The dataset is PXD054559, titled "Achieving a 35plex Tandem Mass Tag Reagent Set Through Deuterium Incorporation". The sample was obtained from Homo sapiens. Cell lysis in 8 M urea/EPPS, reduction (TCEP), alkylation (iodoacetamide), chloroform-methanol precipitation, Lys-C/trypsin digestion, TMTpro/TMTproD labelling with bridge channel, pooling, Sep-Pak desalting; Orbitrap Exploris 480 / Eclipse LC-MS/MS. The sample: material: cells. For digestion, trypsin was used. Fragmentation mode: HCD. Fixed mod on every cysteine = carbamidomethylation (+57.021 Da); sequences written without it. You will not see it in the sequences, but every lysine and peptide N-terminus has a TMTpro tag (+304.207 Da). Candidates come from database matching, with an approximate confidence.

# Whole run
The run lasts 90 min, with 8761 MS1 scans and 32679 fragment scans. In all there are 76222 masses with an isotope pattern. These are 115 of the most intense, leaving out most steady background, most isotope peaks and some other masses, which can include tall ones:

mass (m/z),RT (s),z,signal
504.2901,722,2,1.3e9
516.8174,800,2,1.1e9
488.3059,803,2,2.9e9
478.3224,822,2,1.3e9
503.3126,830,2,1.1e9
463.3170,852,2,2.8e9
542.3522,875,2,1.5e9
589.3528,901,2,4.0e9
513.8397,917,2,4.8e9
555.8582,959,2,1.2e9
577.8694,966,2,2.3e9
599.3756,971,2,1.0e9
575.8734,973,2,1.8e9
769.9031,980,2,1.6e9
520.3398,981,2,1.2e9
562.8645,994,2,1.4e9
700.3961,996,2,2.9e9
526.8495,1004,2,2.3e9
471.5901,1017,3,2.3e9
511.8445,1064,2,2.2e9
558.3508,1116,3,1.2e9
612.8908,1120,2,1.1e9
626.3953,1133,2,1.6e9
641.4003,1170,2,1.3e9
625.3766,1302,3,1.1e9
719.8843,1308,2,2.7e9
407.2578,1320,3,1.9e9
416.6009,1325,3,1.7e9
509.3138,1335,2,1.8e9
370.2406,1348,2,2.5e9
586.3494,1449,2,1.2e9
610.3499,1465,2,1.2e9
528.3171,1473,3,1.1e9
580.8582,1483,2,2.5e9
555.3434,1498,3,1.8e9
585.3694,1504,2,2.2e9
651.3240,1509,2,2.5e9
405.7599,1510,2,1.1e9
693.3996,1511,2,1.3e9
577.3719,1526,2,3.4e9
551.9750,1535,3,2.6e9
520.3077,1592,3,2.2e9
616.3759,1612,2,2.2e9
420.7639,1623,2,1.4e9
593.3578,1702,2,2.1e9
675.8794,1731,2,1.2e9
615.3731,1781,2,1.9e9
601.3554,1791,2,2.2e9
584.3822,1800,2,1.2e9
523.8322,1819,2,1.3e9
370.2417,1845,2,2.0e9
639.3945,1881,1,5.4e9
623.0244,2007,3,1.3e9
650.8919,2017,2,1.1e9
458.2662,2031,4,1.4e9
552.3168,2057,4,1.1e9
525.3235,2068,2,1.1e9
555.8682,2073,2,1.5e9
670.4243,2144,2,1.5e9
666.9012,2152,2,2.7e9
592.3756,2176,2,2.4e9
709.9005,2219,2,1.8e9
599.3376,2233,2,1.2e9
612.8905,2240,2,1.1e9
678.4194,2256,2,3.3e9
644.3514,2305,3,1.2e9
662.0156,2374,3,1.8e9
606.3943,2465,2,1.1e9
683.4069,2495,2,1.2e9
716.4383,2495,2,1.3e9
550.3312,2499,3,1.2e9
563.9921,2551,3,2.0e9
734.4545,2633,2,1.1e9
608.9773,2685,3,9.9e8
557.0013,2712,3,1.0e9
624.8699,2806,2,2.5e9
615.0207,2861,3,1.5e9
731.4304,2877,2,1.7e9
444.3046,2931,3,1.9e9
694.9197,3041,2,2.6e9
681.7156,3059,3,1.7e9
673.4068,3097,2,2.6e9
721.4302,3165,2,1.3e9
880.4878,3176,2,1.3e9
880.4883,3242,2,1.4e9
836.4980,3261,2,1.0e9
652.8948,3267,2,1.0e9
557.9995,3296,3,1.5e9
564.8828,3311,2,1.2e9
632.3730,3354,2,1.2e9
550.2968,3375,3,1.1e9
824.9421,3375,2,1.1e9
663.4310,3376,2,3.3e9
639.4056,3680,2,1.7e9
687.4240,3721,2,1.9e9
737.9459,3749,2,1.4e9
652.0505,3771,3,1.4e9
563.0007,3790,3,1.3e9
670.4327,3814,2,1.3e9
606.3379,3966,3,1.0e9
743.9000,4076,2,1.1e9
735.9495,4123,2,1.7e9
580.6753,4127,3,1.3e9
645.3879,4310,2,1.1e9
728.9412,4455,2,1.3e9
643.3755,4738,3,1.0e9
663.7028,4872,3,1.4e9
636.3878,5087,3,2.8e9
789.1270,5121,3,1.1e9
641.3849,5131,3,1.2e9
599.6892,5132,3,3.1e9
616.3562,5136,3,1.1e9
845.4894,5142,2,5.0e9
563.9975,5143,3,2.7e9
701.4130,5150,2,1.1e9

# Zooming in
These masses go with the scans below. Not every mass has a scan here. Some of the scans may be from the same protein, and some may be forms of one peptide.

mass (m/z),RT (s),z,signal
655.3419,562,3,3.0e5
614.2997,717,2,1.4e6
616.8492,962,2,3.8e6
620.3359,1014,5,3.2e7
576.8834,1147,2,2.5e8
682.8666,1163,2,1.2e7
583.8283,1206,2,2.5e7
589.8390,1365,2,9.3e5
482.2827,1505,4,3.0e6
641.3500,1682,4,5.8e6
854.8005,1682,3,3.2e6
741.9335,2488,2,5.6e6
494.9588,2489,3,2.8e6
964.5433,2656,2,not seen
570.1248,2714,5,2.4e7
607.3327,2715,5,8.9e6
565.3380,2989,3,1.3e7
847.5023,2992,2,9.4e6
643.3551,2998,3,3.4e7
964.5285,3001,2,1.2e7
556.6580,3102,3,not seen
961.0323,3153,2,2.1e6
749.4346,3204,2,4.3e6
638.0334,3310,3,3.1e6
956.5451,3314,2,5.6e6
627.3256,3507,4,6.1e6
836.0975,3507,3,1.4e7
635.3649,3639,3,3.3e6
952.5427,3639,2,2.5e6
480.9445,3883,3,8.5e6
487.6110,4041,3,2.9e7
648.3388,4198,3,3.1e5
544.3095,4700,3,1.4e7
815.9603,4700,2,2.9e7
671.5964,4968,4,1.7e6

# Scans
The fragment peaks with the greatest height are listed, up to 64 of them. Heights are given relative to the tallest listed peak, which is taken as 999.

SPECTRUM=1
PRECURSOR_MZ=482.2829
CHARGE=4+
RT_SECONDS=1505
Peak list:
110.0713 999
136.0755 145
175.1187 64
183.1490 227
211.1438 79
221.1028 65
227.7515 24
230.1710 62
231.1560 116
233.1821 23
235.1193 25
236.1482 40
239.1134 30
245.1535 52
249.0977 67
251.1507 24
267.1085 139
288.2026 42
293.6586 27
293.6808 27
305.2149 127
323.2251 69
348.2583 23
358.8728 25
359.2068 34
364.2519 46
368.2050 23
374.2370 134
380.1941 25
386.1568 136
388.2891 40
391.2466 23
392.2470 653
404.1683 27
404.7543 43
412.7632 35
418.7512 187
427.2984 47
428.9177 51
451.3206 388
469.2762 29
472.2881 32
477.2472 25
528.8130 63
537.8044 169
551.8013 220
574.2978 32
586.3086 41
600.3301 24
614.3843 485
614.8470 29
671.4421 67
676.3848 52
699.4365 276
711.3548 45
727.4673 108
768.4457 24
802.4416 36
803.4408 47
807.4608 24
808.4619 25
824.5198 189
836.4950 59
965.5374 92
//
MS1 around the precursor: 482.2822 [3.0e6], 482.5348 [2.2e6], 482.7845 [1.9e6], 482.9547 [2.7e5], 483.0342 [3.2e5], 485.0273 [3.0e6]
Proposed sequence: SPPLHEHPLYK
Estimated probability: 99%
Protein: Large ribosomal subunit protein mL37 (MRPL37, Q9BZE1)
Labelled peaks: 451.3206 [y1], 614.3843 [y2], 727.4673 [y3], 824.5198 [y4], 412.7632 [y4++], 392.2470 [b1], 699.4365 [b4], 836.4950 [b5], 418.7512 [b5++], 965.5374 [b6], 551.8013 [b7++], 368.2050 [b7+++], 600.3301 [b8++], 364.2519 [a1], 671.4421 [a4], 183.1490 [int(PL-CO)], 211.1438 [int(PL)], 235.1193 [int(HP)], 239.1134 [int(HE-CO)], 249.0977 [int(HE-H2O)], 251.1507 [int(LH)], 267.1085 [int(HE)], 380.1941 [int(LHE)], 386.1568 [int(HEH-H2O)], 404.1683 [int(HEH)], 477.2472 [int(PLHE)], 574.2978 [int(PPLHE)], 711.3548 [int(PPLHEH)], 110.0713 [imm. H], 136.0755 [imm. Y], 305.2149 [intact tag]

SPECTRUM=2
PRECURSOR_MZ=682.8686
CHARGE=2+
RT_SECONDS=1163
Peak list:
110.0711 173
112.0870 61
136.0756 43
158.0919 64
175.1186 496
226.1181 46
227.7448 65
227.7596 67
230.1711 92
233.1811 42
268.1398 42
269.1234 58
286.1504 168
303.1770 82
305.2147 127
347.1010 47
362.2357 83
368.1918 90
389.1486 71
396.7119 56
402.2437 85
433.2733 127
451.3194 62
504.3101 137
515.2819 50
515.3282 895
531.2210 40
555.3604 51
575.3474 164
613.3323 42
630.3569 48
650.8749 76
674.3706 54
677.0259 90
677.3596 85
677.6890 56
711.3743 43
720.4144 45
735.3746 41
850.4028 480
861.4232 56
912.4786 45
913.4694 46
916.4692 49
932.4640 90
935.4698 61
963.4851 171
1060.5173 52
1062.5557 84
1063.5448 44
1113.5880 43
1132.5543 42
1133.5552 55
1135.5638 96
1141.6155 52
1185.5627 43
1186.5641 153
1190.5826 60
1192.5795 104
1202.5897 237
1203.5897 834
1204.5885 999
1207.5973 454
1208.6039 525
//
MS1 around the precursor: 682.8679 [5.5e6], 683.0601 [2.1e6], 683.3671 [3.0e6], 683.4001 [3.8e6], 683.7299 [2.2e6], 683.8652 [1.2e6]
Proposed sequence: GAAACDLVQR
Estimated probability: 99%
Protein: Aldehyde dehydrogenase family 16 member A1 (ALDH16A1, Q8IZ83)
Labelled peaks: 175.1186 [y1], 303.1770 [y2], 402.2437 [y3], 515.3282 [y4], 630.3569 [y5], 861.4232 [y7], 932.4640 [y8], 362.2357 [b1], 433.2733 [b2], 504.3101 [b3], 575.3474 [b4], 735.3746 [b5], 850.4028 [b6], 963.4851 [b7], 1062.5557 [b8], 158.0919 [y1-NH3], 286.1504 [y2-NH3], 613.3323 [y5-NH3], 347.1010 [int(ACD)], 389.1486 [int(CDL)], 112.0870 [imm. R-NH3], 305.2147 [intact tag]

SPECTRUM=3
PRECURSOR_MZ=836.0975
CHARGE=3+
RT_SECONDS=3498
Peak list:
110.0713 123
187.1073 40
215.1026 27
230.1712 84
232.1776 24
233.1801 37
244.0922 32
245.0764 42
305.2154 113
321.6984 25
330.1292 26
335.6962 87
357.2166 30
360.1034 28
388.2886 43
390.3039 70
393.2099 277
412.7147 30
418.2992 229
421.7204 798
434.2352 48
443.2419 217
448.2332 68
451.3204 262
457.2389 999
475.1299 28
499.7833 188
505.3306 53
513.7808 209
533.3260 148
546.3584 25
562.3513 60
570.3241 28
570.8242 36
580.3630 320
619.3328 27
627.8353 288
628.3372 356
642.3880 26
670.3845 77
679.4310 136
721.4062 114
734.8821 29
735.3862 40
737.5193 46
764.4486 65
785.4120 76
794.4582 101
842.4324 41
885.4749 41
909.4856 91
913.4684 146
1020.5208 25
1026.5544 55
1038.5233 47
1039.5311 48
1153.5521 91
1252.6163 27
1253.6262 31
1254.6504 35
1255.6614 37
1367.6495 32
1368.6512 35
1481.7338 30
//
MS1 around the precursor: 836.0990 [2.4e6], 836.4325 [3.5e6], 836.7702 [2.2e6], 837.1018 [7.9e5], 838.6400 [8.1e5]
Proposed sequence: LDHDGAILDVDEDDVEK
Estimated probability: 99%
Protein: Unconventional myosin-XVIIIa (MYO18A, Q92614)
Labelled peaks: 451.3204 [y1], 580.3630 [y2], 679.4310 [y3], 794.4582 [y4], 909.4856 [y5], 1038.5233 [y6], 1153.5521 [y7], 1252.6163 [y8], 1367.6495 [y9], 418.2992 [b1], 533.3260 [b2], 670.3845 [b3], 335.6962 [b3++], 785.4120 [b4], 393.2099 [b4++], 842.4324 [b5], 421.7204 [b5++], 913.4684 [b6], 457.2389 [b6++], 1026.5544 [b7], 513.7808 [b7++], 570.3241 [b8++], 627.8353 [b9++], 734.8821 [b11++], 562.3513 [y2-H2O], 1020.5208 [y6-H2O], 412.7147 [b5-H2O++], 448.2332 [b6-H2O++], 390.3039 [a1], 505.3306 [a2], 642.3880 [a3], 885.4749 [a6], 187.1073 [int(DV-CO)], 215.1026 [int(DV)], 244.0922 [int(DGA)], 245.0764 [int(DE)], 330.1292 [int(DVD)], 360.1034 [int(DED)], 475.1299 [int(DEDD)], 110.0713 [imm. H], 305.2154 [intact tag], 570.8242 [b8++ M+1], 628.3372 [b9++ M+1], 735.3862 [b11++ M+1], 1039.5311 [y6 M+1], 1253.6262 [y8 M+1], 1368.6512 [y9 M+1]

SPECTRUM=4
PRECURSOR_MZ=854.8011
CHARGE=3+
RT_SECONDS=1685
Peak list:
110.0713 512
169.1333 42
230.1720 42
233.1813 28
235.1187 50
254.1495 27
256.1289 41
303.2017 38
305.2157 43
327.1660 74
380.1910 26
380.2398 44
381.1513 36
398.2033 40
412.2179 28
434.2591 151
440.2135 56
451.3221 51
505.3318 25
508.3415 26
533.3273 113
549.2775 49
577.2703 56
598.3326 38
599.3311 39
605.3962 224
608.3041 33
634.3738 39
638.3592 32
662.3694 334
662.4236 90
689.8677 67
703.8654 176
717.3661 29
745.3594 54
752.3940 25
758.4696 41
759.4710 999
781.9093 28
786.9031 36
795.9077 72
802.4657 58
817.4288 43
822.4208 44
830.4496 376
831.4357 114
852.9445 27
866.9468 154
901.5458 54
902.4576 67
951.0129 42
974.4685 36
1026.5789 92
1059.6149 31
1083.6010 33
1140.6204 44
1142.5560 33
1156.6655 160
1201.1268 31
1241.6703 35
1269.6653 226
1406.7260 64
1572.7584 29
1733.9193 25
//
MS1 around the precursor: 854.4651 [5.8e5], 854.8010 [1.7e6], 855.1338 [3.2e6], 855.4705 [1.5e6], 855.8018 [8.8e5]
Proposed sequence: EVEPAPVGGEHPSAAAPGPGK
Estimated probability: 99%
Protein: Pseudouridylate synthase RPUSD2 (RPUSD2, Q8IZ73)
Labelled peaks: 451.3221 [y1], 508.3415 [y2], 605.3962 [y3], 303.2017 [y3++], 662.4236 [y4], 759.4710 [y5], 380.2398 [y5++], 901.5458 [y7], 1059.6149 [y9], 1156.6655 [y10], 951.0129 [y18++], 434.2591 [b1], 533.3273 [b2], 662.3694 [b3], 830.4496 [b5], 1026.5789 [b7], 1083.6010 [b8], 1140.6204 [b9], 1269.6653 [b10], 1406.7260 [b11], 703.8654 [b11++], 752.3940 [b12++], 795.9077 [b13++], 831.4357 [b14++], 866.9468 [b15++], 902.4576 [b16++], 638.3592 [y11-H2O++], 786.9031 [b13-H2O++], 822.4208 [b14-H2O++], 505.3318 [a2], 634.3738 [a3], 802.4657 [a5], 1241.6703 [a10], 235.1187 [int(HP)], 254.1495 [int(PVG)], 256.1289 [int(PSA)], 327.1660 [int(PSAA)], 381.1513 [int(GGEH)], 398.2033 [int(PSAAA)], 440.2135 [int(PVGGE)], 577.2703 [int(PVGGEH)], 110.0713 [imm. H], 305.2157 [intact tag]

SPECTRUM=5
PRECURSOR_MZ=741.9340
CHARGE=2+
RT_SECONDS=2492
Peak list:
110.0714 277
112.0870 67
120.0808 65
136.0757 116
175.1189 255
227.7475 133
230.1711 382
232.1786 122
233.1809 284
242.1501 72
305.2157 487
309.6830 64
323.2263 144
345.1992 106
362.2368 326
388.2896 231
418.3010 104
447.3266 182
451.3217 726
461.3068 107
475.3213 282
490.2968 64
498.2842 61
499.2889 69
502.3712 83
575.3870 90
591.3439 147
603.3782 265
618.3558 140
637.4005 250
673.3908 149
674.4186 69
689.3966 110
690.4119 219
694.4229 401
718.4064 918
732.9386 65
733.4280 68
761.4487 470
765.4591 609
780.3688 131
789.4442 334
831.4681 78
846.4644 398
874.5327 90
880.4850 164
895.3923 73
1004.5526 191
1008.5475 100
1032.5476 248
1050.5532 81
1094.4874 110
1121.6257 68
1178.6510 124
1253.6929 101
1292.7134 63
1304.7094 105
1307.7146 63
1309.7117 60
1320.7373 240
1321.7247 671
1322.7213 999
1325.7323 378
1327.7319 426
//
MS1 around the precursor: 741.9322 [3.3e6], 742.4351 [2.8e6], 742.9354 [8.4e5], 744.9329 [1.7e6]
Proposed sequence: GLQDAGWK
Estimated probability: 99%
Protein: RUS family member 1 (RUSF1, Q96GQ5)
Labelled peaks: 451.3217 [y1], 637.4005 [y2], 694.4229 [y3], 765.4591 [y4], 880.4850 [y5], 1008.5475 [y6], 1121.6257 [y7], 362.2368 [b1], 475.3213 [b2], 603.3782 [b3], 718.4064 [b4], 789.4442 [b5], 846.4644 [b6], 1032.5476 [b7], 447.3266 [a2], 575.3870 [a3], 690.4119 [a4], 761.4487 [a5], 1004.5526 [a7], 305.2157 [intact tag]

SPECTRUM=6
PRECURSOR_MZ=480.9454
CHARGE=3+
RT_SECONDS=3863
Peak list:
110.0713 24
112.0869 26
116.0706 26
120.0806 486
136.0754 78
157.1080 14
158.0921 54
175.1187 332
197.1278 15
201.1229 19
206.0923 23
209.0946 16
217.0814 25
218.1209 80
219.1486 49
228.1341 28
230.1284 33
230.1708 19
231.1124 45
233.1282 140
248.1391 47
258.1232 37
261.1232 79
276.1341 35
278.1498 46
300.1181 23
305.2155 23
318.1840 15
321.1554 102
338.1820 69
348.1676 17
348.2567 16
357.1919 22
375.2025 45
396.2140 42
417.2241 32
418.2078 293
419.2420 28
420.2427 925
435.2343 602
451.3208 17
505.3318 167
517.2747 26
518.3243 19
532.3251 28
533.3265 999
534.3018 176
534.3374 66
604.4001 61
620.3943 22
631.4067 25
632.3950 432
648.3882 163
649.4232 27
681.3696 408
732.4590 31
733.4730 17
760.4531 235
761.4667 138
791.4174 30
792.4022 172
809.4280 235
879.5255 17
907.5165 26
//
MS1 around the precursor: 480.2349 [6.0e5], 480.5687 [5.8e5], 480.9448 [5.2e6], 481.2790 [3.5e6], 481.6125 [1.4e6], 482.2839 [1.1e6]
Proposed sequence: DIVQFVPYR
Estimated probability: 99%
Protein: Copine-1 (CPNE1, Q99829)
Labelled peaks: 175.1187 [y1], 338.1820 [y2], 435.2343 [y3], 218.1209 [y3++], 534.3018 [y4], 681.3696 [y5], 809.4280 [y6], 420.2427 [b1], 533.3265 [b2], 632.3950 [b3], 760.4531 [b4], 907.5165 [b5], 157.1080 [y1-H2O], 158.0921 [y1-NH3], 321.1554 [y2-NH3], 417.2241 [y3-H2O], 418.2078 [y3-NH3], 517.2747 [y4-NH3], 792.4022 [y6-NH3], 505.3318 [a2], 604.4001 [a3], 732.4590 [a4], 879.5255 [a5], 197.1278 [int(VP)], 228.1341 [int(VQ)], 233.1282 [int(PY-CO)], 248.1391 [int(QF-CO)], 261.1232 [int(PY)], 276.1341 [int(QF)], 375.2025 [int(VQF)], 112.0869 [imm. R-NH3], 120.0806 [imm. F], 136.0754 [imm. Y], 305.2155 [intact tag]

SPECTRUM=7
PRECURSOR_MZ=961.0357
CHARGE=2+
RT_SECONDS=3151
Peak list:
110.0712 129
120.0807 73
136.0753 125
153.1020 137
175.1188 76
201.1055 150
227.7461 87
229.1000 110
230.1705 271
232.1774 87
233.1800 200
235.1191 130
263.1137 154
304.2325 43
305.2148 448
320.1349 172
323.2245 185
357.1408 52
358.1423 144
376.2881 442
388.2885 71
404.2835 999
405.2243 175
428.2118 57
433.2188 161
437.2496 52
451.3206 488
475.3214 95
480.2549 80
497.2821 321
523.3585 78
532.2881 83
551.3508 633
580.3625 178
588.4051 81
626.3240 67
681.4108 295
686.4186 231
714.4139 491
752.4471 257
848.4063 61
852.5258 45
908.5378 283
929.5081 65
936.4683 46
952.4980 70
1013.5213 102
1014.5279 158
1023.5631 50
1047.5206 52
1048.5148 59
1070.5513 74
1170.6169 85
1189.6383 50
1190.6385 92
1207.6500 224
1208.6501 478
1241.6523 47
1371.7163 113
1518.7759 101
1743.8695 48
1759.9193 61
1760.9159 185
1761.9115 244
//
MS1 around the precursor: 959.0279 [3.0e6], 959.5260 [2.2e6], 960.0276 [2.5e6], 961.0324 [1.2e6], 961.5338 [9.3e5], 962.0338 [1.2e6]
Proposed sequence: VFYPSDGVATEK
Estimated probability: 99%
Protein: Transketolase (TKT, P29401)
Labelled peaks: 451.3206 [y1], 580.3625 [y2], 681.4108 [y3], 752.4471 [y4], 908.5378 [y6], 1023.5631 [y7], 1207.6500 [y9], 404.2835 [b1], 551.3508 [b2], 714.4139 [b3], 1013.5213 [b6], 1070.5513 [b7], 1189.6383 [y9-H2O], 376.2881 [a1], 523.3585 [a2], 686.4186 [a3], 357.1408 [int(PSDG)], 120.0807 [imm. F], 136.0753 [imm. Y], 305.2148 [intact tag]

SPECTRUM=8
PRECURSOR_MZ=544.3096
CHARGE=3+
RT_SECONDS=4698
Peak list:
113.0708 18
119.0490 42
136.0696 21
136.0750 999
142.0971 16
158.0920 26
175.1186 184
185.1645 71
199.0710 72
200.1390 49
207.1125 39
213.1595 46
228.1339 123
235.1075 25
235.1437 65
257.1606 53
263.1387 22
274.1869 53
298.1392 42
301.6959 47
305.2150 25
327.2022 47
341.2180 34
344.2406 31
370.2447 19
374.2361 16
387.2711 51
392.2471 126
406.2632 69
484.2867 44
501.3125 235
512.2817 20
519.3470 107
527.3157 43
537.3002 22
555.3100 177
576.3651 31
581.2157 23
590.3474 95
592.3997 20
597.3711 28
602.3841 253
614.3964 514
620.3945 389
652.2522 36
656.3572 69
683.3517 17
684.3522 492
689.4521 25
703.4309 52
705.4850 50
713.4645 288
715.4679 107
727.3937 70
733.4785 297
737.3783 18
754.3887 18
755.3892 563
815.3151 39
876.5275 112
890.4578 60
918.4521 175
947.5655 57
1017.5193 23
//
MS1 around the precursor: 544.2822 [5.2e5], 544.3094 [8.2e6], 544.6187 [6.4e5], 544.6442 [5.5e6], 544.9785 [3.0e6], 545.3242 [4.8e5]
Proposed sequence: SYEAYVLNIVR
Estimated probability: 99%
Protein: Sodium/potassium-transporting ATPase subunit beta-1 (ATP1B1, P05026)
Labelled peaks: 175.1186 [y1], 274.1869 [y2], 387.2711 [y3], 501.3125 [y4], 614.3964 [y5], 713.4645 [y6], 876.5275 [y7], 947.5655 [y8], 392.2471 [b1], 555.3100 [b2], 684.3522 [b3], 755.3892 [b4], 918.4521 [b5], 1017.5193 [b6], 158.0920 [y1-NH3], 257.1606 [y2-NH3], 370.2447 [y3-NH3], 484.2867 [y4-NH3], 597.3711 [y5-NH3], 537.3002 [b2-H2O], 737.3783 [b4-H2O], 527.3157 [a2], 656.3572 [a3], 727.3937 [a4], 890.4578 [a5], 185.1645 [int(VL-CO)], 200.1390 [int(LN-CO)], 207.1125 [int(AY-CO)], 213.1595 [int(VL)], 228.1339 [int(LN)], 235.1075 [int(AY)], 235.1437 [int(YV-CO)], 263.1387 [int(YV)], 327.2022 [int(VLN)], 341.2180 [int(LNI)], 136.0750 [imm. Y], 305.2150 [intact tag]

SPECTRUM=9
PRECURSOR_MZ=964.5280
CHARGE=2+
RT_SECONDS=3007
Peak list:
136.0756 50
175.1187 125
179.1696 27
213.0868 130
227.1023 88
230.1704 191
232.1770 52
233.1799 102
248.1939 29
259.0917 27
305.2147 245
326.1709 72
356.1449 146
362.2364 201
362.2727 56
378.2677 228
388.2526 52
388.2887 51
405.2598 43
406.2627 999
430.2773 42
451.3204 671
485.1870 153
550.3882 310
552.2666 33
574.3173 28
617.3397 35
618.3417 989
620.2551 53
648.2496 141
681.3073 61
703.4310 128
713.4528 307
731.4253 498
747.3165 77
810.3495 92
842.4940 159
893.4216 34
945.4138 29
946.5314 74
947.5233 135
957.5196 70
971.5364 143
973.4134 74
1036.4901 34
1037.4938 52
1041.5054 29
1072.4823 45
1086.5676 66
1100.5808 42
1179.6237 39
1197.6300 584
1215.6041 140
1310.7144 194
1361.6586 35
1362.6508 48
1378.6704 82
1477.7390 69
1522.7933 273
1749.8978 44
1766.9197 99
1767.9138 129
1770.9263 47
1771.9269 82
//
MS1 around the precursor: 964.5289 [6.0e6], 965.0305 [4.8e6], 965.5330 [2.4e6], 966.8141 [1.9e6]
Proposed sequence: TPDLPEEEYVK
Estimated probability: 99%
Protein: Telomeric repeat-binding factor 2-interacting protein 1 (TERF2IP, Q9NYB0)
Labelled peaks: 451.3204 [y1], 550.3882 [y2], 713.4528 [y3], 842.4940 [y4], 971.5364 [y5], 1100.5808 [y6], 1197.6300 [y7], 1310.7144 [y8], 1522.7933 [y10], 406.2627 [b1], 618.3417 [b3], 731.4253 [b4], 957.5196 [b6], 1086.5676 [b7], 1215.6041 [b8], 1378.6704 [b9], 1477.7390 [b10], 1179.6237 [y7-H2O], 378.2677 [a1], 703.4310 [a4], 213.0868 [int(PD)], 227.1023 [int(PE)], 259.0917 [int(EE)], 326.1709 [int(PDL)], 356.1449 [int(PEE)], 485.1870 [int(PEEE)], 552.2666 [int(PDLPE)], 648.2496 [int(PEEEY)], 681.3073 [int(PDLPEE)], 747.3165 [int(PEEEYV)], 136.0756 [imm. Y], 305.2147 [intact tag]

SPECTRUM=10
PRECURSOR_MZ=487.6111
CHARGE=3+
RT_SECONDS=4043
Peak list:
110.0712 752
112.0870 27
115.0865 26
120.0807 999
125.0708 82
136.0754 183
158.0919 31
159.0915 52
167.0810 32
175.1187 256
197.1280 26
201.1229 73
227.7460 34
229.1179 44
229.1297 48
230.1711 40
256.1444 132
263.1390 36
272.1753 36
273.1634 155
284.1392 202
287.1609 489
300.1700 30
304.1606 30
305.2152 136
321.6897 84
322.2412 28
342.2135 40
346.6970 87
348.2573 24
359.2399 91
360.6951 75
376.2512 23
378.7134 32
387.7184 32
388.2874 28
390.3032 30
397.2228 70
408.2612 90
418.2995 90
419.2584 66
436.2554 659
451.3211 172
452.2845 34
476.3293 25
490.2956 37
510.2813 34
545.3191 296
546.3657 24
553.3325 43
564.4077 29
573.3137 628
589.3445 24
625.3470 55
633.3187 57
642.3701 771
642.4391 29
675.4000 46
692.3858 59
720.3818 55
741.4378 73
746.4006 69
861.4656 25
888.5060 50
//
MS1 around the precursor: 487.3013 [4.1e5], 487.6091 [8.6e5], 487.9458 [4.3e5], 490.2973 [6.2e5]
Proposed sequence: MHFVPWLAR
Estimated probability: 99%
Protein: Large ribosomal subunit protein mL37 (MRPL37, Q9BZE1)
Labelled peaks: 175.1187 [y1], 359.2399 [y3], 545.3191 [y4], 273.1634 [y4++], 642.3701 [y5], 321.6897 [y5++], 741.4378 [y6], 888.5060 [y7], 436.2554 [b1], 573.3137 [b2], 287.1609 [b2++], 720.3818 [b3], 360.6951 [b3++], 158.0919 [y1-NH3], 229.1297 [y2-NH3], 342.2135 [y3-NH3], 625.3470 [y5-NH3], 408.2612 [a1], 692.3858 [a3], 197.1280 [int(VP)], 256.1444 [int(PW-CO)], 272.1753 [int(WL-CO)], 284.1392 [int(PW)], 300.1700 [int(WL)], 397.2228 [int(PWL)], 110.0712 [imm. H], 112.0870 [imm. R-NH3], 120.0807 [imm. F], 159.0915 [imm. W], 305.2152 [intact tag]

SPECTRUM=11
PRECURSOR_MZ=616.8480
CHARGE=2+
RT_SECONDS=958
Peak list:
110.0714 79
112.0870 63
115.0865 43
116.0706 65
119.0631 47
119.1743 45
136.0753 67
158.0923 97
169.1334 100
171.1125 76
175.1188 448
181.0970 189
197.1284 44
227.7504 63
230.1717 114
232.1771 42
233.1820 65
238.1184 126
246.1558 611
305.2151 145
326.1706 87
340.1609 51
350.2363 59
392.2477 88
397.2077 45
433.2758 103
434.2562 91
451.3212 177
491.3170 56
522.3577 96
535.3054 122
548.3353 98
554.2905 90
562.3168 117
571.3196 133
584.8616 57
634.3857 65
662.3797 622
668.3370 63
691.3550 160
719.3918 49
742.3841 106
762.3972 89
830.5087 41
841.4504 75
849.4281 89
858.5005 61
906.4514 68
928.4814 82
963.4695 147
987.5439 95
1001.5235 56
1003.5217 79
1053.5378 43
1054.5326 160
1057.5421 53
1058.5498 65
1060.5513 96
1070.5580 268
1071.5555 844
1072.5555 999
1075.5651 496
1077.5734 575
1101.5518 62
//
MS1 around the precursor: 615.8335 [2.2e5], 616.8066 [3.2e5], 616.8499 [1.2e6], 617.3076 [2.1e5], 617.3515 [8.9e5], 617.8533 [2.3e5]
Proposed sequence: SVGNPVEAR
Estimated probability: 99%
Protein: Sacsin (SACS, Q9NZJ4)
Labelled peaks: 175.1188 [y1], 246.1558 [y2], 571.3196 [y5], 742.3841 [y7], 841.4504 [y8], 392.2477 [b1], 491.3170 [b2], 548.3353 [b3], 662.3797 [b4], 858.5005 [b6], 987.5439 [b7], 158.0923 [y1-NH3], 554.2905 [y5-NH3], 668.3370 [y6-NH3], 634.3857 [a4], 830.5087 [a6], 326.1706 [int(PVE)], 397.2077 [int(PVEA)], 112.0870 [imm. R-NH3], 305.2151 [intact tag]

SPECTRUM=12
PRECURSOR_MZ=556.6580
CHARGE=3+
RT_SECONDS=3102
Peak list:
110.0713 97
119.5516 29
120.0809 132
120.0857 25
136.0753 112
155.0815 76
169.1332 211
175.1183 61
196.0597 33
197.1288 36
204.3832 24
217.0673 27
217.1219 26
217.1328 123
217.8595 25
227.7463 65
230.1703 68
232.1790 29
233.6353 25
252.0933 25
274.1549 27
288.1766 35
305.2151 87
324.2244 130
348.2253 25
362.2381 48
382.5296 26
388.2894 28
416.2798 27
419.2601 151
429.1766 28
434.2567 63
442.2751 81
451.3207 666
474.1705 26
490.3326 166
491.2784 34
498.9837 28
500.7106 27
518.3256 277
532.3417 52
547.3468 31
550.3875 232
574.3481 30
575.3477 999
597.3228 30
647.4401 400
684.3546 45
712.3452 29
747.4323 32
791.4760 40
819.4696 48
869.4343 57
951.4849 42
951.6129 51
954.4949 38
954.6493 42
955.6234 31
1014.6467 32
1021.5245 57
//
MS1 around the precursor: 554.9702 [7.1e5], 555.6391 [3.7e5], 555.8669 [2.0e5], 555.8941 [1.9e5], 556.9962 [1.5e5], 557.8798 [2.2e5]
Proposed sequence: GGVGPFSDPVK
Estimated probability: 99%
Protein: Tyrosine-protein kinase Mer (MERTK, Q12866)
Labelled peaks: 451.3207 [y1], 550.3875 [y2], 647.4401 [y3], 324.2244 [y3++], 362.2381 [b1], 419.2601 [b2], 518.3256 [b3], 575.3477 [b4], 819.4696 [b6], 1021.5245 [b8], 490.3326 [a3], 791.4760 [a6], 155.0815 [int(GP)], 169.1332 [int(PV-CO)], 197.1288 [int(PV)], 120.0809 [imm. F], 305.2151 [intact tag]

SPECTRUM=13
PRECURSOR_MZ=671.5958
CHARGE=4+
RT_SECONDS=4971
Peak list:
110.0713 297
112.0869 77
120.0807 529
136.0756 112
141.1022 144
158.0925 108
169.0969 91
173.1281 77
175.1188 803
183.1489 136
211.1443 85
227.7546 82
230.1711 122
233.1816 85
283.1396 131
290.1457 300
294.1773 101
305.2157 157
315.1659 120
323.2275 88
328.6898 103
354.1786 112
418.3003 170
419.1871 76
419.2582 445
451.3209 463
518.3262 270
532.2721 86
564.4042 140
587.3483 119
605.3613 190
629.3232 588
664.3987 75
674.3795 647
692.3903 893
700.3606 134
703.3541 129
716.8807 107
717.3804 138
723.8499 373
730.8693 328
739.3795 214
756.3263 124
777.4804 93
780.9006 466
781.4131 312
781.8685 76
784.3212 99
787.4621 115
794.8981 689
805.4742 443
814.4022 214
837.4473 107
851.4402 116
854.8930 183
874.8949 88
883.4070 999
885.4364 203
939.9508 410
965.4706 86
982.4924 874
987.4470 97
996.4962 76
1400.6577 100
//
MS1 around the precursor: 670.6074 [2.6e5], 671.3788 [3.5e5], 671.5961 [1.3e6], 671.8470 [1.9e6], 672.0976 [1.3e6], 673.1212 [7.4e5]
Proposed sequence: NVSSILGFDSNQLPANAPIEDR with a sodium ion in place of a proton (+21.982 Da); the site is not settled
Estimated probability: 90%
Protein: [Pyruvate dehydrogenase [acetyl-transferring]]-phosphatase 1, mitochondrial (PDP1, Q9P0J1)
Labelled peaks: 175.1188 [y1], 290.1457 [y2], 419.1871 [y3], 532.2721 [y4], 629.3232 [y5], 315.1659 [y5++], 700.3606 [y6], 814.4022 [y7], 885.4364 [y8], 982.4924 [y9], 854.8930 [y15++], 883.4070 [y16++], 939.9508 [y17++], 996.4962 [y18++], 419.2582 [b1], 518.3262 [b2], 605.3613 [b3], 692.3903 [b4], 805.4742 [b5], 158.0925 [y1-NH3], 965.4706 [y9-NH3], 874.8949 [y16-NH3++], 587.3483 [b3-H2O], 674.3795 [b4-H2O], 787.4621 [b5-H2O], 664.3987 [a4], 777.4804 [a5], 141.1022 [int(PA-CO)], 169.0969 [int(PA)], 183.1489 [int(LP-CO)], 211.1443 [int(LP)], 283.1396 [int(PAN)], 354.1786 [int(PANA)], 112.0869 [imm. R-NH3], 120.0807 [imm. F], 305.2157 [intact tag]

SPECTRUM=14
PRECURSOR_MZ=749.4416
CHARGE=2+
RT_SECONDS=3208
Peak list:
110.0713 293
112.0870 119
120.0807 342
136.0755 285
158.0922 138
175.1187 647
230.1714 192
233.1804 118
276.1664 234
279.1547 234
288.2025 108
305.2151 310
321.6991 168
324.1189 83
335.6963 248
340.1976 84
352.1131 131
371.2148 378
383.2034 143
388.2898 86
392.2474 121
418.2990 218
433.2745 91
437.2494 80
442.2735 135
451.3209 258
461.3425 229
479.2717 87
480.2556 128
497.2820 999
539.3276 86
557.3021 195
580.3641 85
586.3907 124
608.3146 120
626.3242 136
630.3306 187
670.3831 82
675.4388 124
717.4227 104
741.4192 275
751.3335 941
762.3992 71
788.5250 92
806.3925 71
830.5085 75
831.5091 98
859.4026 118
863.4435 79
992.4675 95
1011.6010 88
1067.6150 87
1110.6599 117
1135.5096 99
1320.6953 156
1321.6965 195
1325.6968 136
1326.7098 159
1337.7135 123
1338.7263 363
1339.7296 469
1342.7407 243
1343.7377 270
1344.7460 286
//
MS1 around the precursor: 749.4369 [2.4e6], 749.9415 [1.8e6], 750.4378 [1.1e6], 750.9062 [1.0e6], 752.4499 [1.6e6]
Proposed sequence: no peptide assigned

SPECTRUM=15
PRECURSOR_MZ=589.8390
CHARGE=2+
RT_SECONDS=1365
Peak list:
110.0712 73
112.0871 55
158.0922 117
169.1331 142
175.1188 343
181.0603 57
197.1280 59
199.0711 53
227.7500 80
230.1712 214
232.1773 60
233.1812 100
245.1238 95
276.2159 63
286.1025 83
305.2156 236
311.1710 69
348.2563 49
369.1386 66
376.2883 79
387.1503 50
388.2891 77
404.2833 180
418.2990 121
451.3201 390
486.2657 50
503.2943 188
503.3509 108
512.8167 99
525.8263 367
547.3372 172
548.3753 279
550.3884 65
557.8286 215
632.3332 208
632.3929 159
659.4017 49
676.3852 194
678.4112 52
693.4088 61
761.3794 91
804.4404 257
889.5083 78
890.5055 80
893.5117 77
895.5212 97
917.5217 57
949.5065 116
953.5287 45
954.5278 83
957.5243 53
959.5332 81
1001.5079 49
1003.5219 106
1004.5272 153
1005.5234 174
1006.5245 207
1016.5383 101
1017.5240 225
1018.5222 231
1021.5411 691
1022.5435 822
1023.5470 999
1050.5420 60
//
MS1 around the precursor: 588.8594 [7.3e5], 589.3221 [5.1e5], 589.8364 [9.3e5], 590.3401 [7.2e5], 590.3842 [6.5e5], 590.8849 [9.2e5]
Proposed sequence: LEEQLSR
Estimated probability: 98%
Protein: Unconventional myosin-XVIIIa (MYO18A, Q92614) (or a close relative)
Labelled peaks: 175.1188 [y1], 503.2943 [y4], 632.3332 [y5], 761.3794 [y6], 418.2990 [b1], 547.3372 [b2], 676.3852 [b3], 804.4404 [b4], 917.5217 [b5], 158.0922 [y1-NH3], 245.1238 [y2-NH3], 486.2657 [y4-NH3], 112.0871 [imm. R-NH3], 305.2156 [intact tag]

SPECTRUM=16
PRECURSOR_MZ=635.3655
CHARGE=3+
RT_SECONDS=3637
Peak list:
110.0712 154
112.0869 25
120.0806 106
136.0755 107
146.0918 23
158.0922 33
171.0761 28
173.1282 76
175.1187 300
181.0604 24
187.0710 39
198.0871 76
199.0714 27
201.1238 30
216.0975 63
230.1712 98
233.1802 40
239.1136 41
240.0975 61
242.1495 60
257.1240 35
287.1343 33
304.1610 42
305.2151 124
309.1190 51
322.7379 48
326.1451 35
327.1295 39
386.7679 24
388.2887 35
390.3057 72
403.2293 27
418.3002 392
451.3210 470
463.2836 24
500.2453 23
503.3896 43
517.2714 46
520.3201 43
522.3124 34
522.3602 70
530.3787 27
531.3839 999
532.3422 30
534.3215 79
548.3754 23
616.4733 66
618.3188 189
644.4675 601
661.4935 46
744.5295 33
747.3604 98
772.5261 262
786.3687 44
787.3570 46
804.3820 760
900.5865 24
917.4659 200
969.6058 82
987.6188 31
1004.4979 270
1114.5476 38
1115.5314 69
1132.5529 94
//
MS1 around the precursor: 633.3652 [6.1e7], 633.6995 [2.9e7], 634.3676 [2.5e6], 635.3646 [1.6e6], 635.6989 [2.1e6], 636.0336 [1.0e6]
Proposed sequence: LLLQQSIGETNVER
Estimated probability: 99%
Protein: Zinc finger CCHC domain-containing protein 10 (ZCCHC10, Q8TBK6)
Labelled peaks: 175.1187 [y1], 304.1610 [y2], 403.2293 [y3], 517.2714 [y4], 618.3188 [y5], 747.3604 [y6], 804.3820 [y7], 917.4659 [y8], 1004.4979 [y9], 1132.5529 [y10], 418.3002 [b1], 531.3839 [b2], 644.4675 [b3], 772.5261 [b4], 900.5865 [b5], 987.6188 [b6], 158.0922 [y1-NH3], 287.1343 [y2-NH3], 500.2453 [y4-NH3], 786.3687 [y7-H2O], 787.3570 [y7-NH3], 1114.5476 [y10-H2O], 1115.5314 [y10-NH3], 969.6058 [b6-H2O], 390.3057 [a1], 503.3896 [a2], 616.4733 [a3], 744.5295 [a4], 173.1282 [int(SI-CO)], 187.0710 [int(GE)], 198.0871 [int(QS-H2O)], 201.1238 [int(SI)], 216.0975 [int(QS)], 242.1495 [int(LQ)], 257.1240 [int(QQ)], 112.0869 [imm. R-NH3], 305.2151 [intact tag]

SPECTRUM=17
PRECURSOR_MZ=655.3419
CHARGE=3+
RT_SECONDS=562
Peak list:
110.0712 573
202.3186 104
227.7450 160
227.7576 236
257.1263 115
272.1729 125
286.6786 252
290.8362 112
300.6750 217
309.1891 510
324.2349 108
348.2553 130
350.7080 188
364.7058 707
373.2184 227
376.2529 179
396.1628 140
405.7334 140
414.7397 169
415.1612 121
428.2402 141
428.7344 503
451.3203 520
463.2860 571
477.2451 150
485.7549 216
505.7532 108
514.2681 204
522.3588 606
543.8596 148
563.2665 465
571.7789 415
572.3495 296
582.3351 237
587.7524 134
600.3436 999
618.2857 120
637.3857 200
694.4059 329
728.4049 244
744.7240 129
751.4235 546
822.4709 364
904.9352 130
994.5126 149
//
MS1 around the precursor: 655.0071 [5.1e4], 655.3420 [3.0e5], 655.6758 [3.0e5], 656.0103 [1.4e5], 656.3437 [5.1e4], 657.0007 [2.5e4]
Proposed sequence: ASHQQNGDAGGDAK
Estimated probability: 99%
Protein: Pseudouridylate synthase RPUSD2 (RPUSD2, Q8IZ73)
Labelled peaks: 451.3203 [y1], 522.3588 [y2], 637.3857 [y3], 694.4059 [y4], 751.4235 [y5], 822.4709 [y6], 994.5126 [y8], 376.2529 [b1], 463.2860 [b2], 600.3436 [b3], 300.6750 [b3++], 728.4049 [b4], 364.7058 [b4++], 428.7344 [b5++], 485.7549 [b6++], 514.2681 [b7++], 571.7789 [b8++], 582.3351 [b3-H2O], 477.2451 [b6-NH3++], 505.7532 [b7-NH3++], 563.2665 [b8-NH3++], 348.2553 [a1], 572.3495 [a3], 257.1263 [int(QQ)], 415.1612 [int(QNGD)], 110.0712 [imm. H]

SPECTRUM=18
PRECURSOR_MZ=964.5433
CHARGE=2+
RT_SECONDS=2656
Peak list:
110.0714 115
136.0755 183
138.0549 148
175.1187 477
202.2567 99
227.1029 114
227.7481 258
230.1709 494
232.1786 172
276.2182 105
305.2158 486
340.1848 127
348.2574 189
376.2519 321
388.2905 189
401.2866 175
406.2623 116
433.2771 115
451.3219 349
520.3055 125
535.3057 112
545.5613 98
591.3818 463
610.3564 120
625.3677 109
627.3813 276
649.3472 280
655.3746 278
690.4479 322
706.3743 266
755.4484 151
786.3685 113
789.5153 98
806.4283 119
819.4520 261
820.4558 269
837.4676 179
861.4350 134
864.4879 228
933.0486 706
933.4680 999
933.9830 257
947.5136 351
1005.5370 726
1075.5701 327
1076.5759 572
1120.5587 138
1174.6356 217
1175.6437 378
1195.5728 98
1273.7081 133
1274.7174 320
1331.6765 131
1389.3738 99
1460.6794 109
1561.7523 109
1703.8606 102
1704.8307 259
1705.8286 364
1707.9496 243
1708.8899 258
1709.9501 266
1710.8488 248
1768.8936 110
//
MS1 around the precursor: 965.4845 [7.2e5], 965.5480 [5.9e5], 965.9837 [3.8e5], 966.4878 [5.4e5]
Proposed sequence: AGSEGLQQVVGM(+15.99)K
Estimated probability: 99%
Protein: Immunity-related GTPase family Q protein (IRGQ, Q8WZA9)
Labelled peaks: 451.3219 [y1], 655.3746 [y3], 376.2519 [b1], 433.2771 [b2], 520.3055 [b3], 649.3472 [b4], 706.3743 [b5], 819.4520 [b6], 947.5136 [b7], 1075.5701 [b8], 1174.6356 [b9], 1273.7081 [b10], 591.3818 [y3-CH4SO], 690.4479 [y4-CH4SO], 789.5153 [y5-CH4SO], 348.2574 [a1], 305.2158 [intact tag], 820.4558 [b6 M+1]

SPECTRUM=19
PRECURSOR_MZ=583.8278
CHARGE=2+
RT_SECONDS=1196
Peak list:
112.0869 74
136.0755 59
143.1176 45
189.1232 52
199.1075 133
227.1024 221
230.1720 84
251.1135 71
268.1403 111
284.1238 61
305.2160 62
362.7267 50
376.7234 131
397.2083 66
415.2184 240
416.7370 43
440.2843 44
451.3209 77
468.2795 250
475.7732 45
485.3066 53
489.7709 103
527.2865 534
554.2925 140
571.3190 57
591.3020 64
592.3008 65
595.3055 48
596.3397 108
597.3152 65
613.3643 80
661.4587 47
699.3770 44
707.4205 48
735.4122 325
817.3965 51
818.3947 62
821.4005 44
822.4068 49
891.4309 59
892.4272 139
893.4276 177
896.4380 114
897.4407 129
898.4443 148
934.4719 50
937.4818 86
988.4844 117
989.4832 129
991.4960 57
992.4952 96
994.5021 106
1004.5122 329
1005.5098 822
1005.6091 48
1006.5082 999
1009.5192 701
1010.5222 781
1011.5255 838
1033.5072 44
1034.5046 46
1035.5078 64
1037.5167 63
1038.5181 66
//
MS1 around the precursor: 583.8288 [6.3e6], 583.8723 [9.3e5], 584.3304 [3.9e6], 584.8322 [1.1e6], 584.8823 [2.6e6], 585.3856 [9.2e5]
Proposed sequence: YQRPEGL
Estimated probability: 95%
Protein: Probable cytosolic iron-sulfur protein assembly protein CIAO1 (CIAO1, O76071)
Labelled peaks: 189.1232 [y2], 415.2184 [y4], 571.3190 [y5], 699.3770 [y6], 468.2795 [b1], 596.3397 [b2], 489.7709 [b5++], 397.2083 [y4-H2O], 554.2925 [y5-NH3], 735.4122 [b3-NH3], 416.7370 [b4-NH3++], 440.2843 [a1], 112.0869 [imm. R-NH3], 136.0755 [imm. Y], 305.2160 [intact tag]

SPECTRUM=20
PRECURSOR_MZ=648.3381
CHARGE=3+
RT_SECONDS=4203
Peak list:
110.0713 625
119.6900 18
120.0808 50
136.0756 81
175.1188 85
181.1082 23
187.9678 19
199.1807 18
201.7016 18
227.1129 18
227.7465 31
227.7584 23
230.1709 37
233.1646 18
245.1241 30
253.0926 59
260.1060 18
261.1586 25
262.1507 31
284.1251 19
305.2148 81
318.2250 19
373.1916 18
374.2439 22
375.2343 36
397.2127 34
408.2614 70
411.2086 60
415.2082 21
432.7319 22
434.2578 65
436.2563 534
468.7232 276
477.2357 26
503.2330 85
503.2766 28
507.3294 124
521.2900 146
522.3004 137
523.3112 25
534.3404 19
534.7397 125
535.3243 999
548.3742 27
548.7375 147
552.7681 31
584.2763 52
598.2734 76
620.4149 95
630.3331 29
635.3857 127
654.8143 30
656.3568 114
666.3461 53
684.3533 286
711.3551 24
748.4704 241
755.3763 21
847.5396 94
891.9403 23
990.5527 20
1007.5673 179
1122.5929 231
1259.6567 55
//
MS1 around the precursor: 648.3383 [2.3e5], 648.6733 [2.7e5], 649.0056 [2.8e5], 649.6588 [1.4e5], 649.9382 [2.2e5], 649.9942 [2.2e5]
Proposed sequence: ESYHDCVLLFLSR
Estimated probability: 99%
Protein: Histone-lysine N-methyltransferase EHMT2 (EHMT2, Q96KQ7)
Labelled peaks: 175.1188 [y1], 262.1507 [y2], 375.2343 [y3], 522.3004 [y4], 635.3857 [y5], 748.4704 [y6], 847.5396 [y7], 1007.5673 [y8], 1122.5929 [y9], 1259.6567 [y10], 630.3331 [y10++], 755.3763 [y12++], 434.2578 [b1], 521.2900 [b2], 684.3533 [b3], 411.2086 [b4++], 468.7232 [b5++], 548.7375 [b6++], 598.2734 [b7++], 654.8143 [b8++], 711.3551 [b9++], 245.1241 [y2-NH3], 990.5527 [y8-NH3], 503.2766 [b2-H2O], 666.3461 [b3-H2O], 656.3568 [a3], 233.1646 [int(LF-CO)], 253.0926 [int(HD)], 260.1060 [int(CV)], 261.1586 [int(LF)], 373.1916 [int(CVL)], 374.2439 [int(LLF)], 110.0713 [imm. H], 120.0808 [imm. F], 136.0756 [imm. Y], 305.2148 [intact tag]

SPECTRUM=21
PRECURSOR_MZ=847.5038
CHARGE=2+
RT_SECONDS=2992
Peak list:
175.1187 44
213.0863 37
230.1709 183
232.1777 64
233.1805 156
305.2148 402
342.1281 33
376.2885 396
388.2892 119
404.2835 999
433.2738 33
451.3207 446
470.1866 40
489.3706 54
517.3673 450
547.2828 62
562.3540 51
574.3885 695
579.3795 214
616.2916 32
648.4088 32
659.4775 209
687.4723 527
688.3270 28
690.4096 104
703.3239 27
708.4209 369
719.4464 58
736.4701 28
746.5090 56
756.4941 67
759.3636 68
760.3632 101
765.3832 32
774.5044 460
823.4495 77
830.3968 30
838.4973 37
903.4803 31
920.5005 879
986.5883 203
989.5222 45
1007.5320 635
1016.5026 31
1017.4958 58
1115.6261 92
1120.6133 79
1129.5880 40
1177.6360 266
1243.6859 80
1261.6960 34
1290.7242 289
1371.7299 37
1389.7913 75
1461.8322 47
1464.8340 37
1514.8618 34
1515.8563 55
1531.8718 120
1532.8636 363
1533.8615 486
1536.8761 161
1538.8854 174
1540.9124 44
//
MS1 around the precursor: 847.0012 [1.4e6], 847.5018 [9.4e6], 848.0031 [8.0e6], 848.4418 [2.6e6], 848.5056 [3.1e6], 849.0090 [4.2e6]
Proposed sequence: VLGISPDEQK
Estimated probability: 99%
Protein: Unconventional myosin-XVIIIa (MYO18A, Q92614)
Labelled peaks: 451.3207 [y1], 579.3795 [y2], 708.4209 [y3], 823.4495 [y4], 920.5005 [y5], 1007.5320 [y6], 1120.6133 [y7], 1177.6360 [y8], 1290.7242 [y9], 404.2835 [b1], 517.3673 [b2], 574.3885 [b3], 687.4723 [b4], 774.5044 [b5], 986.5883 [b7], 1115.6261 [b8], 1243.6859 [b9], 562.3540 [y2-NH3], 690.4096 [y3-H2O], 903.4803 [y5-NH3], 989.5222 [y6-H2O], 756.4941 [b5-H2O], 376.2885 [a1], 489.3706 [a2], 659.4775 [a4], 746.5090 [a5], 838.4973 [prec-H2O++], 213.0863 [int(PD)], 342.1281 [int(PDE)], 470.1866 [int(PDEQ)], 305.2148 [intact tag]

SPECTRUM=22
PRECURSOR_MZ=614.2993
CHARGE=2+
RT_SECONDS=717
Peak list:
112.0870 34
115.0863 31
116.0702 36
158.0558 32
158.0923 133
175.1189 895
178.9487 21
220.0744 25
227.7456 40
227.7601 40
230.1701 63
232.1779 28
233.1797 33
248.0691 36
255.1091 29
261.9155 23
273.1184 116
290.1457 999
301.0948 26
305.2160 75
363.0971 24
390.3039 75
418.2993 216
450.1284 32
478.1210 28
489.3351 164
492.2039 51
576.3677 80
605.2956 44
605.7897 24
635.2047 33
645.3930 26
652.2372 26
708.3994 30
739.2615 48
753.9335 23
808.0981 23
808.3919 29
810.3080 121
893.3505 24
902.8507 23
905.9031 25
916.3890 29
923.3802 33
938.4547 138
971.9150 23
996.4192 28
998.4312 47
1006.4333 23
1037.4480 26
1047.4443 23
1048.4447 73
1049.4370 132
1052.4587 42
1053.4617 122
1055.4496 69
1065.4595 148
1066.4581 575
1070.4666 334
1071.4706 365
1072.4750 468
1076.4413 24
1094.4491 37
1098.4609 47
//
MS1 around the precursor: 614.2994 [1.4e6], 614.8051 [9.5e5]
Proposed sequence: LASCSDDR
Estimated probability: 99%
Protein: Probable cytosolic iron-sulfur protein assembly protein CIAO1 (CIAO1, O76071)
Labelled peaks: 175.1189 [y1], 290.1457 [y2], 492.2039 [y4], 652.2372 [y5], 739.2615 [y6], 810.3080 [y7], 418.2993 [b1], 489.3351 [b2], 576.3677 [b3], 938.4547 [b6], 158.0923 [y1-NH3], 273.1184 [y2-NH3], 635.2047 [y5-NH3], 390.3039 [a1], 605.2956 [prec-H2O++], 605.7897 [prec-NH3++], 220.0744 [int(SC-CO)], 248.0691 [int(SC)], 363.0971 [int(CSD)], 450.1284 [int(SCSD)], 478.1210 [int(CSDD)], 112.0870 [imm. R-NH3], 305.2160 [intact tag]

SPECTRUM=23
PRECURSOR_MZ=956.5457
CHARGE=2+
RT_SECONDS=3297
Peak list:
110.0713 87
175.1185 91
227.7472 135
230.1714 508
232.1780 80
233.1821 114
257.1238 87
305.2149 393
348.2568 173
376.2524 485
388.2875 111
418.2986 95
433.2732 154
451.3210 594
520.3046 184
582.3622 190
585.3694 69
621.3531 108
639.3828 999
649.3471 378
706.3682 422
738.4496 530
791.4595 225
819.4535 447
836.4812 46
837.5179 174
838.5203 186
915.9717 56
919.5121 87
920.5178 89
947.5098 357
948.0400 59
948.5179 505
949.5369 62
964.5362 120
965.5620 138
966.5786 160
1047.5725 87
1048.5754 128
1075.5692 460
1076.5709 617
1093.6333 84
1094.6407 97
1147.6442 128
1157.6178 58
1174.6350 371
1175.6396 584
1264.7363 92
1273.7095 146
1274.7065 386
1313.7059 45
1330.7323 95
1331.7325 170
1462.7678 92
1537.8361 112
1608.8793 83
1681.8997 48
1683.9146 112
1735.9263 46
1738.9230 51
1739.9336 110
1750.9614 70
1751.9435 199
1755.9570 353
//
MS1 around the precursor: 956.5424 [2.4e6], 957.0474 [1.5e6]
Against scan 18, the neutral mass is about 16.00 Da lighter. Shared peaks include that scan's b4, b5, b6, b7, b8, b9, b10 and y1. Moved by the same mass: scan 18's y3 to 639.3828.
Proposed sequence: AGSEGLQQVVGMK
Estimated probability: 99%
Protein: Immunity-related GTPase family Q protein (IRGQ, Q8WZA9)
Labelled peaks: 451.3210 [y1], 582.3622 [y2], 639.3828 [y3], 738.4496 [y4], 837.5179 [y5], 1093.6333 [y7], 376.2524 [b1], 433.2732 [b2], 520.3046 [b3], 649.3471 [b4], 706.3682 [b5], 819.4535 [b6], 947.5098 [b7], 1075.5692 [b8], 1174.6350 [b9], 1273.7095 [b10], 1330.7323 [b11], 1157.6178 [b9-NH3], 1313.7059 [b11-NH3], 348.2568 [a1], 621.3531 [a4], 791.4595 [a6], 919.5121 [a7], 1047.5725 [a8], 948.0400 [prec-NH3++], 257.1238 [int(QQ)], 305.2149 [intact tag], 838.5203 [y5 M+1], 920.5178 [a7 M+1], 1076.5709 [b8 M+1], 1094.6407 [y7 M+1]

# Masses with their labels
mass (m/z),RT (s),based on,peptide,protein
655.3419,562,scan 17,ASHQQNGDAGGDAK,RPUSD2
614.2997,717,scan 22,LASCSDDR,CIAO1
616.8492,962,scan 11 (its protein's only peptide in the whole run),SVGNPVEAR,SACS (rests on one peptide)
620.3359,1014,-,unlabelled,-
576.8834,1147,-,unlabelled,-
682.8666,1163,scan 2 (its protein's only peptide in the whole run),GAAACDLVQR,ALDH16A1 (rests on one peptide)
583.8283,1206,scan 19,YQRPEGL,CIAO1
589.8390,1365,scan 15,LEEQLSR,MYO18A (or a close relative)
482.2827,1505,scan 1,SPPLHEHPLYK,MRPL37
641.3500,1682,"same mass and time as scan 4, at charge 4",EVEPAPVGGEHPSAAAPGPGK,RPUSD2
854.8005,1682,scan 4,EVEPAPVGGEHPSAAAPGPGK,RPUSD2
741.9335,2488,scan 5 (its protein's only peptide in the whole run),GLQDAGWK,RUSF1 (rests on one peptide)
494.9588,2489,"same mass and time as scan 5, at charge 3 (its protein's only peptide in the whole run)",GLQDAGWK,RUSF1 (rests on one peptide)
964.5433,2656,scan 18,AGSEGLQQVVGM(+15.99)K,IRGQ
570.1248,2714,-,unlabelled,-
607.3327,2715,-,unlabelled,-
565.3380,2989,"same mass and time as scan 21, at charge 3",VLGISPDEQK,MYO18A
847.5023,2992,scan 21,VLGISPDEQK,MYO18A
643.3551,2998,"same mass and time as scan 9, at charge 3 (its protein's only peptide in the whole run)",TPDLPEEEYVK,TERF2IP (rests on one peptide)
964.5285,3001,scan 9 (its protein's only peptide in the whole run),TPDLPEEEYVK,TERF2IP (rests on one peptide)
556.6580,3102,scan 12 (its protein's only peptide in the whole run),GGVGPFSDPVK,MERTK (rests on one peptide)
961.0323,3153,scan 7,VFYPSDGVATEK,TKT
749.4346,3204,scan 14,unlabelled,-
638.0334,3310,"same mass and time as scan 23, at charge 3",AGSEGLQQVVGMK,IRGQ
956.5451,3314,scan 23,AGSEGLQQVVGMK,IRGQ
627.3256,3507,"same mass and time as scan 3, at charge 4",LDHDGAILDVDEDDVEK,MYO18A
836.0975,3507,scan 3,LDHDGAILDVDEDDVEK,MYO18A
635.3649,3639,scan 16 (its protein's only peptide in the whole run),LLLQQSIGETNVER,ZCCHC10 (rests on one peptide)
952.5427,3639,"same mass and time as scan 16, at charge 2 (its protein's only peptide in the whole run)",LLLQQSIGETNVER,ZCCHC10 (rests on one peptide)
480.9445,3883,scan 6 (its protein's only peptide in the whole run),DIVQFVPYR,CPNE1 (rests on one peptide)
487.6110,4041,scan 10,MHFVPWLAR,MRPL37
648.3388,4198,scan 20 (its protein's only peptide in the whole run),ESYHDCVLLFLSR,EHMT2 (rests on one peptide)
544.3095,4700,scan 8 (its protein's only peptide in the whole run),SYEAYVLNIVR,ATP1B1 (rests on one peptide)
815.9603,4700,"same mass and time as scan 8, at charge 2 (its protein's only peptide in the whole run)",SYEAYVLNIVR,ATP1B1 (rests on one peptide)
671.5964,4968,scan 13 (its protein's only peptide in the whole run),"NVSSILGFDSNQLPANAPIEDR, carrying a sodium ion in place of a proton (+21.982 Da) at an undetermined site",PDP1 (rests on one peptide)

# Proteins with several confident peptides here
- Scans 1 and 10: 2 peptides of Large ribosomal subunit protein mL37 (MRPL37, Q9BZE1). These scans cover residues 64-72 and 90-100 of its 423 residues.
- Scans 3, 15 and 21: 3 peptides of Unconventional myosin-XVIIIa (MYO18A, Q92614). These scans cover residues 382-398, 651-660 and 1730-1736 of its 2054 residues. 1 of the peptides could also come from a close relative.
- Scans 4 and 17: 2 peptides of Pseudouridylate synthase RPUSD2 (RPUSD2, Q8IZ73). These scans cover residues 51-64 and 78-98 of its 545 residues.
- Scans 19 and 22: 2 peptides of Probable cytosolic iron-sulfur protein assembly protein CIAO1 (CIAO1, O76071). These scans cover residues 209-216 and 333-339 of its 339 residues.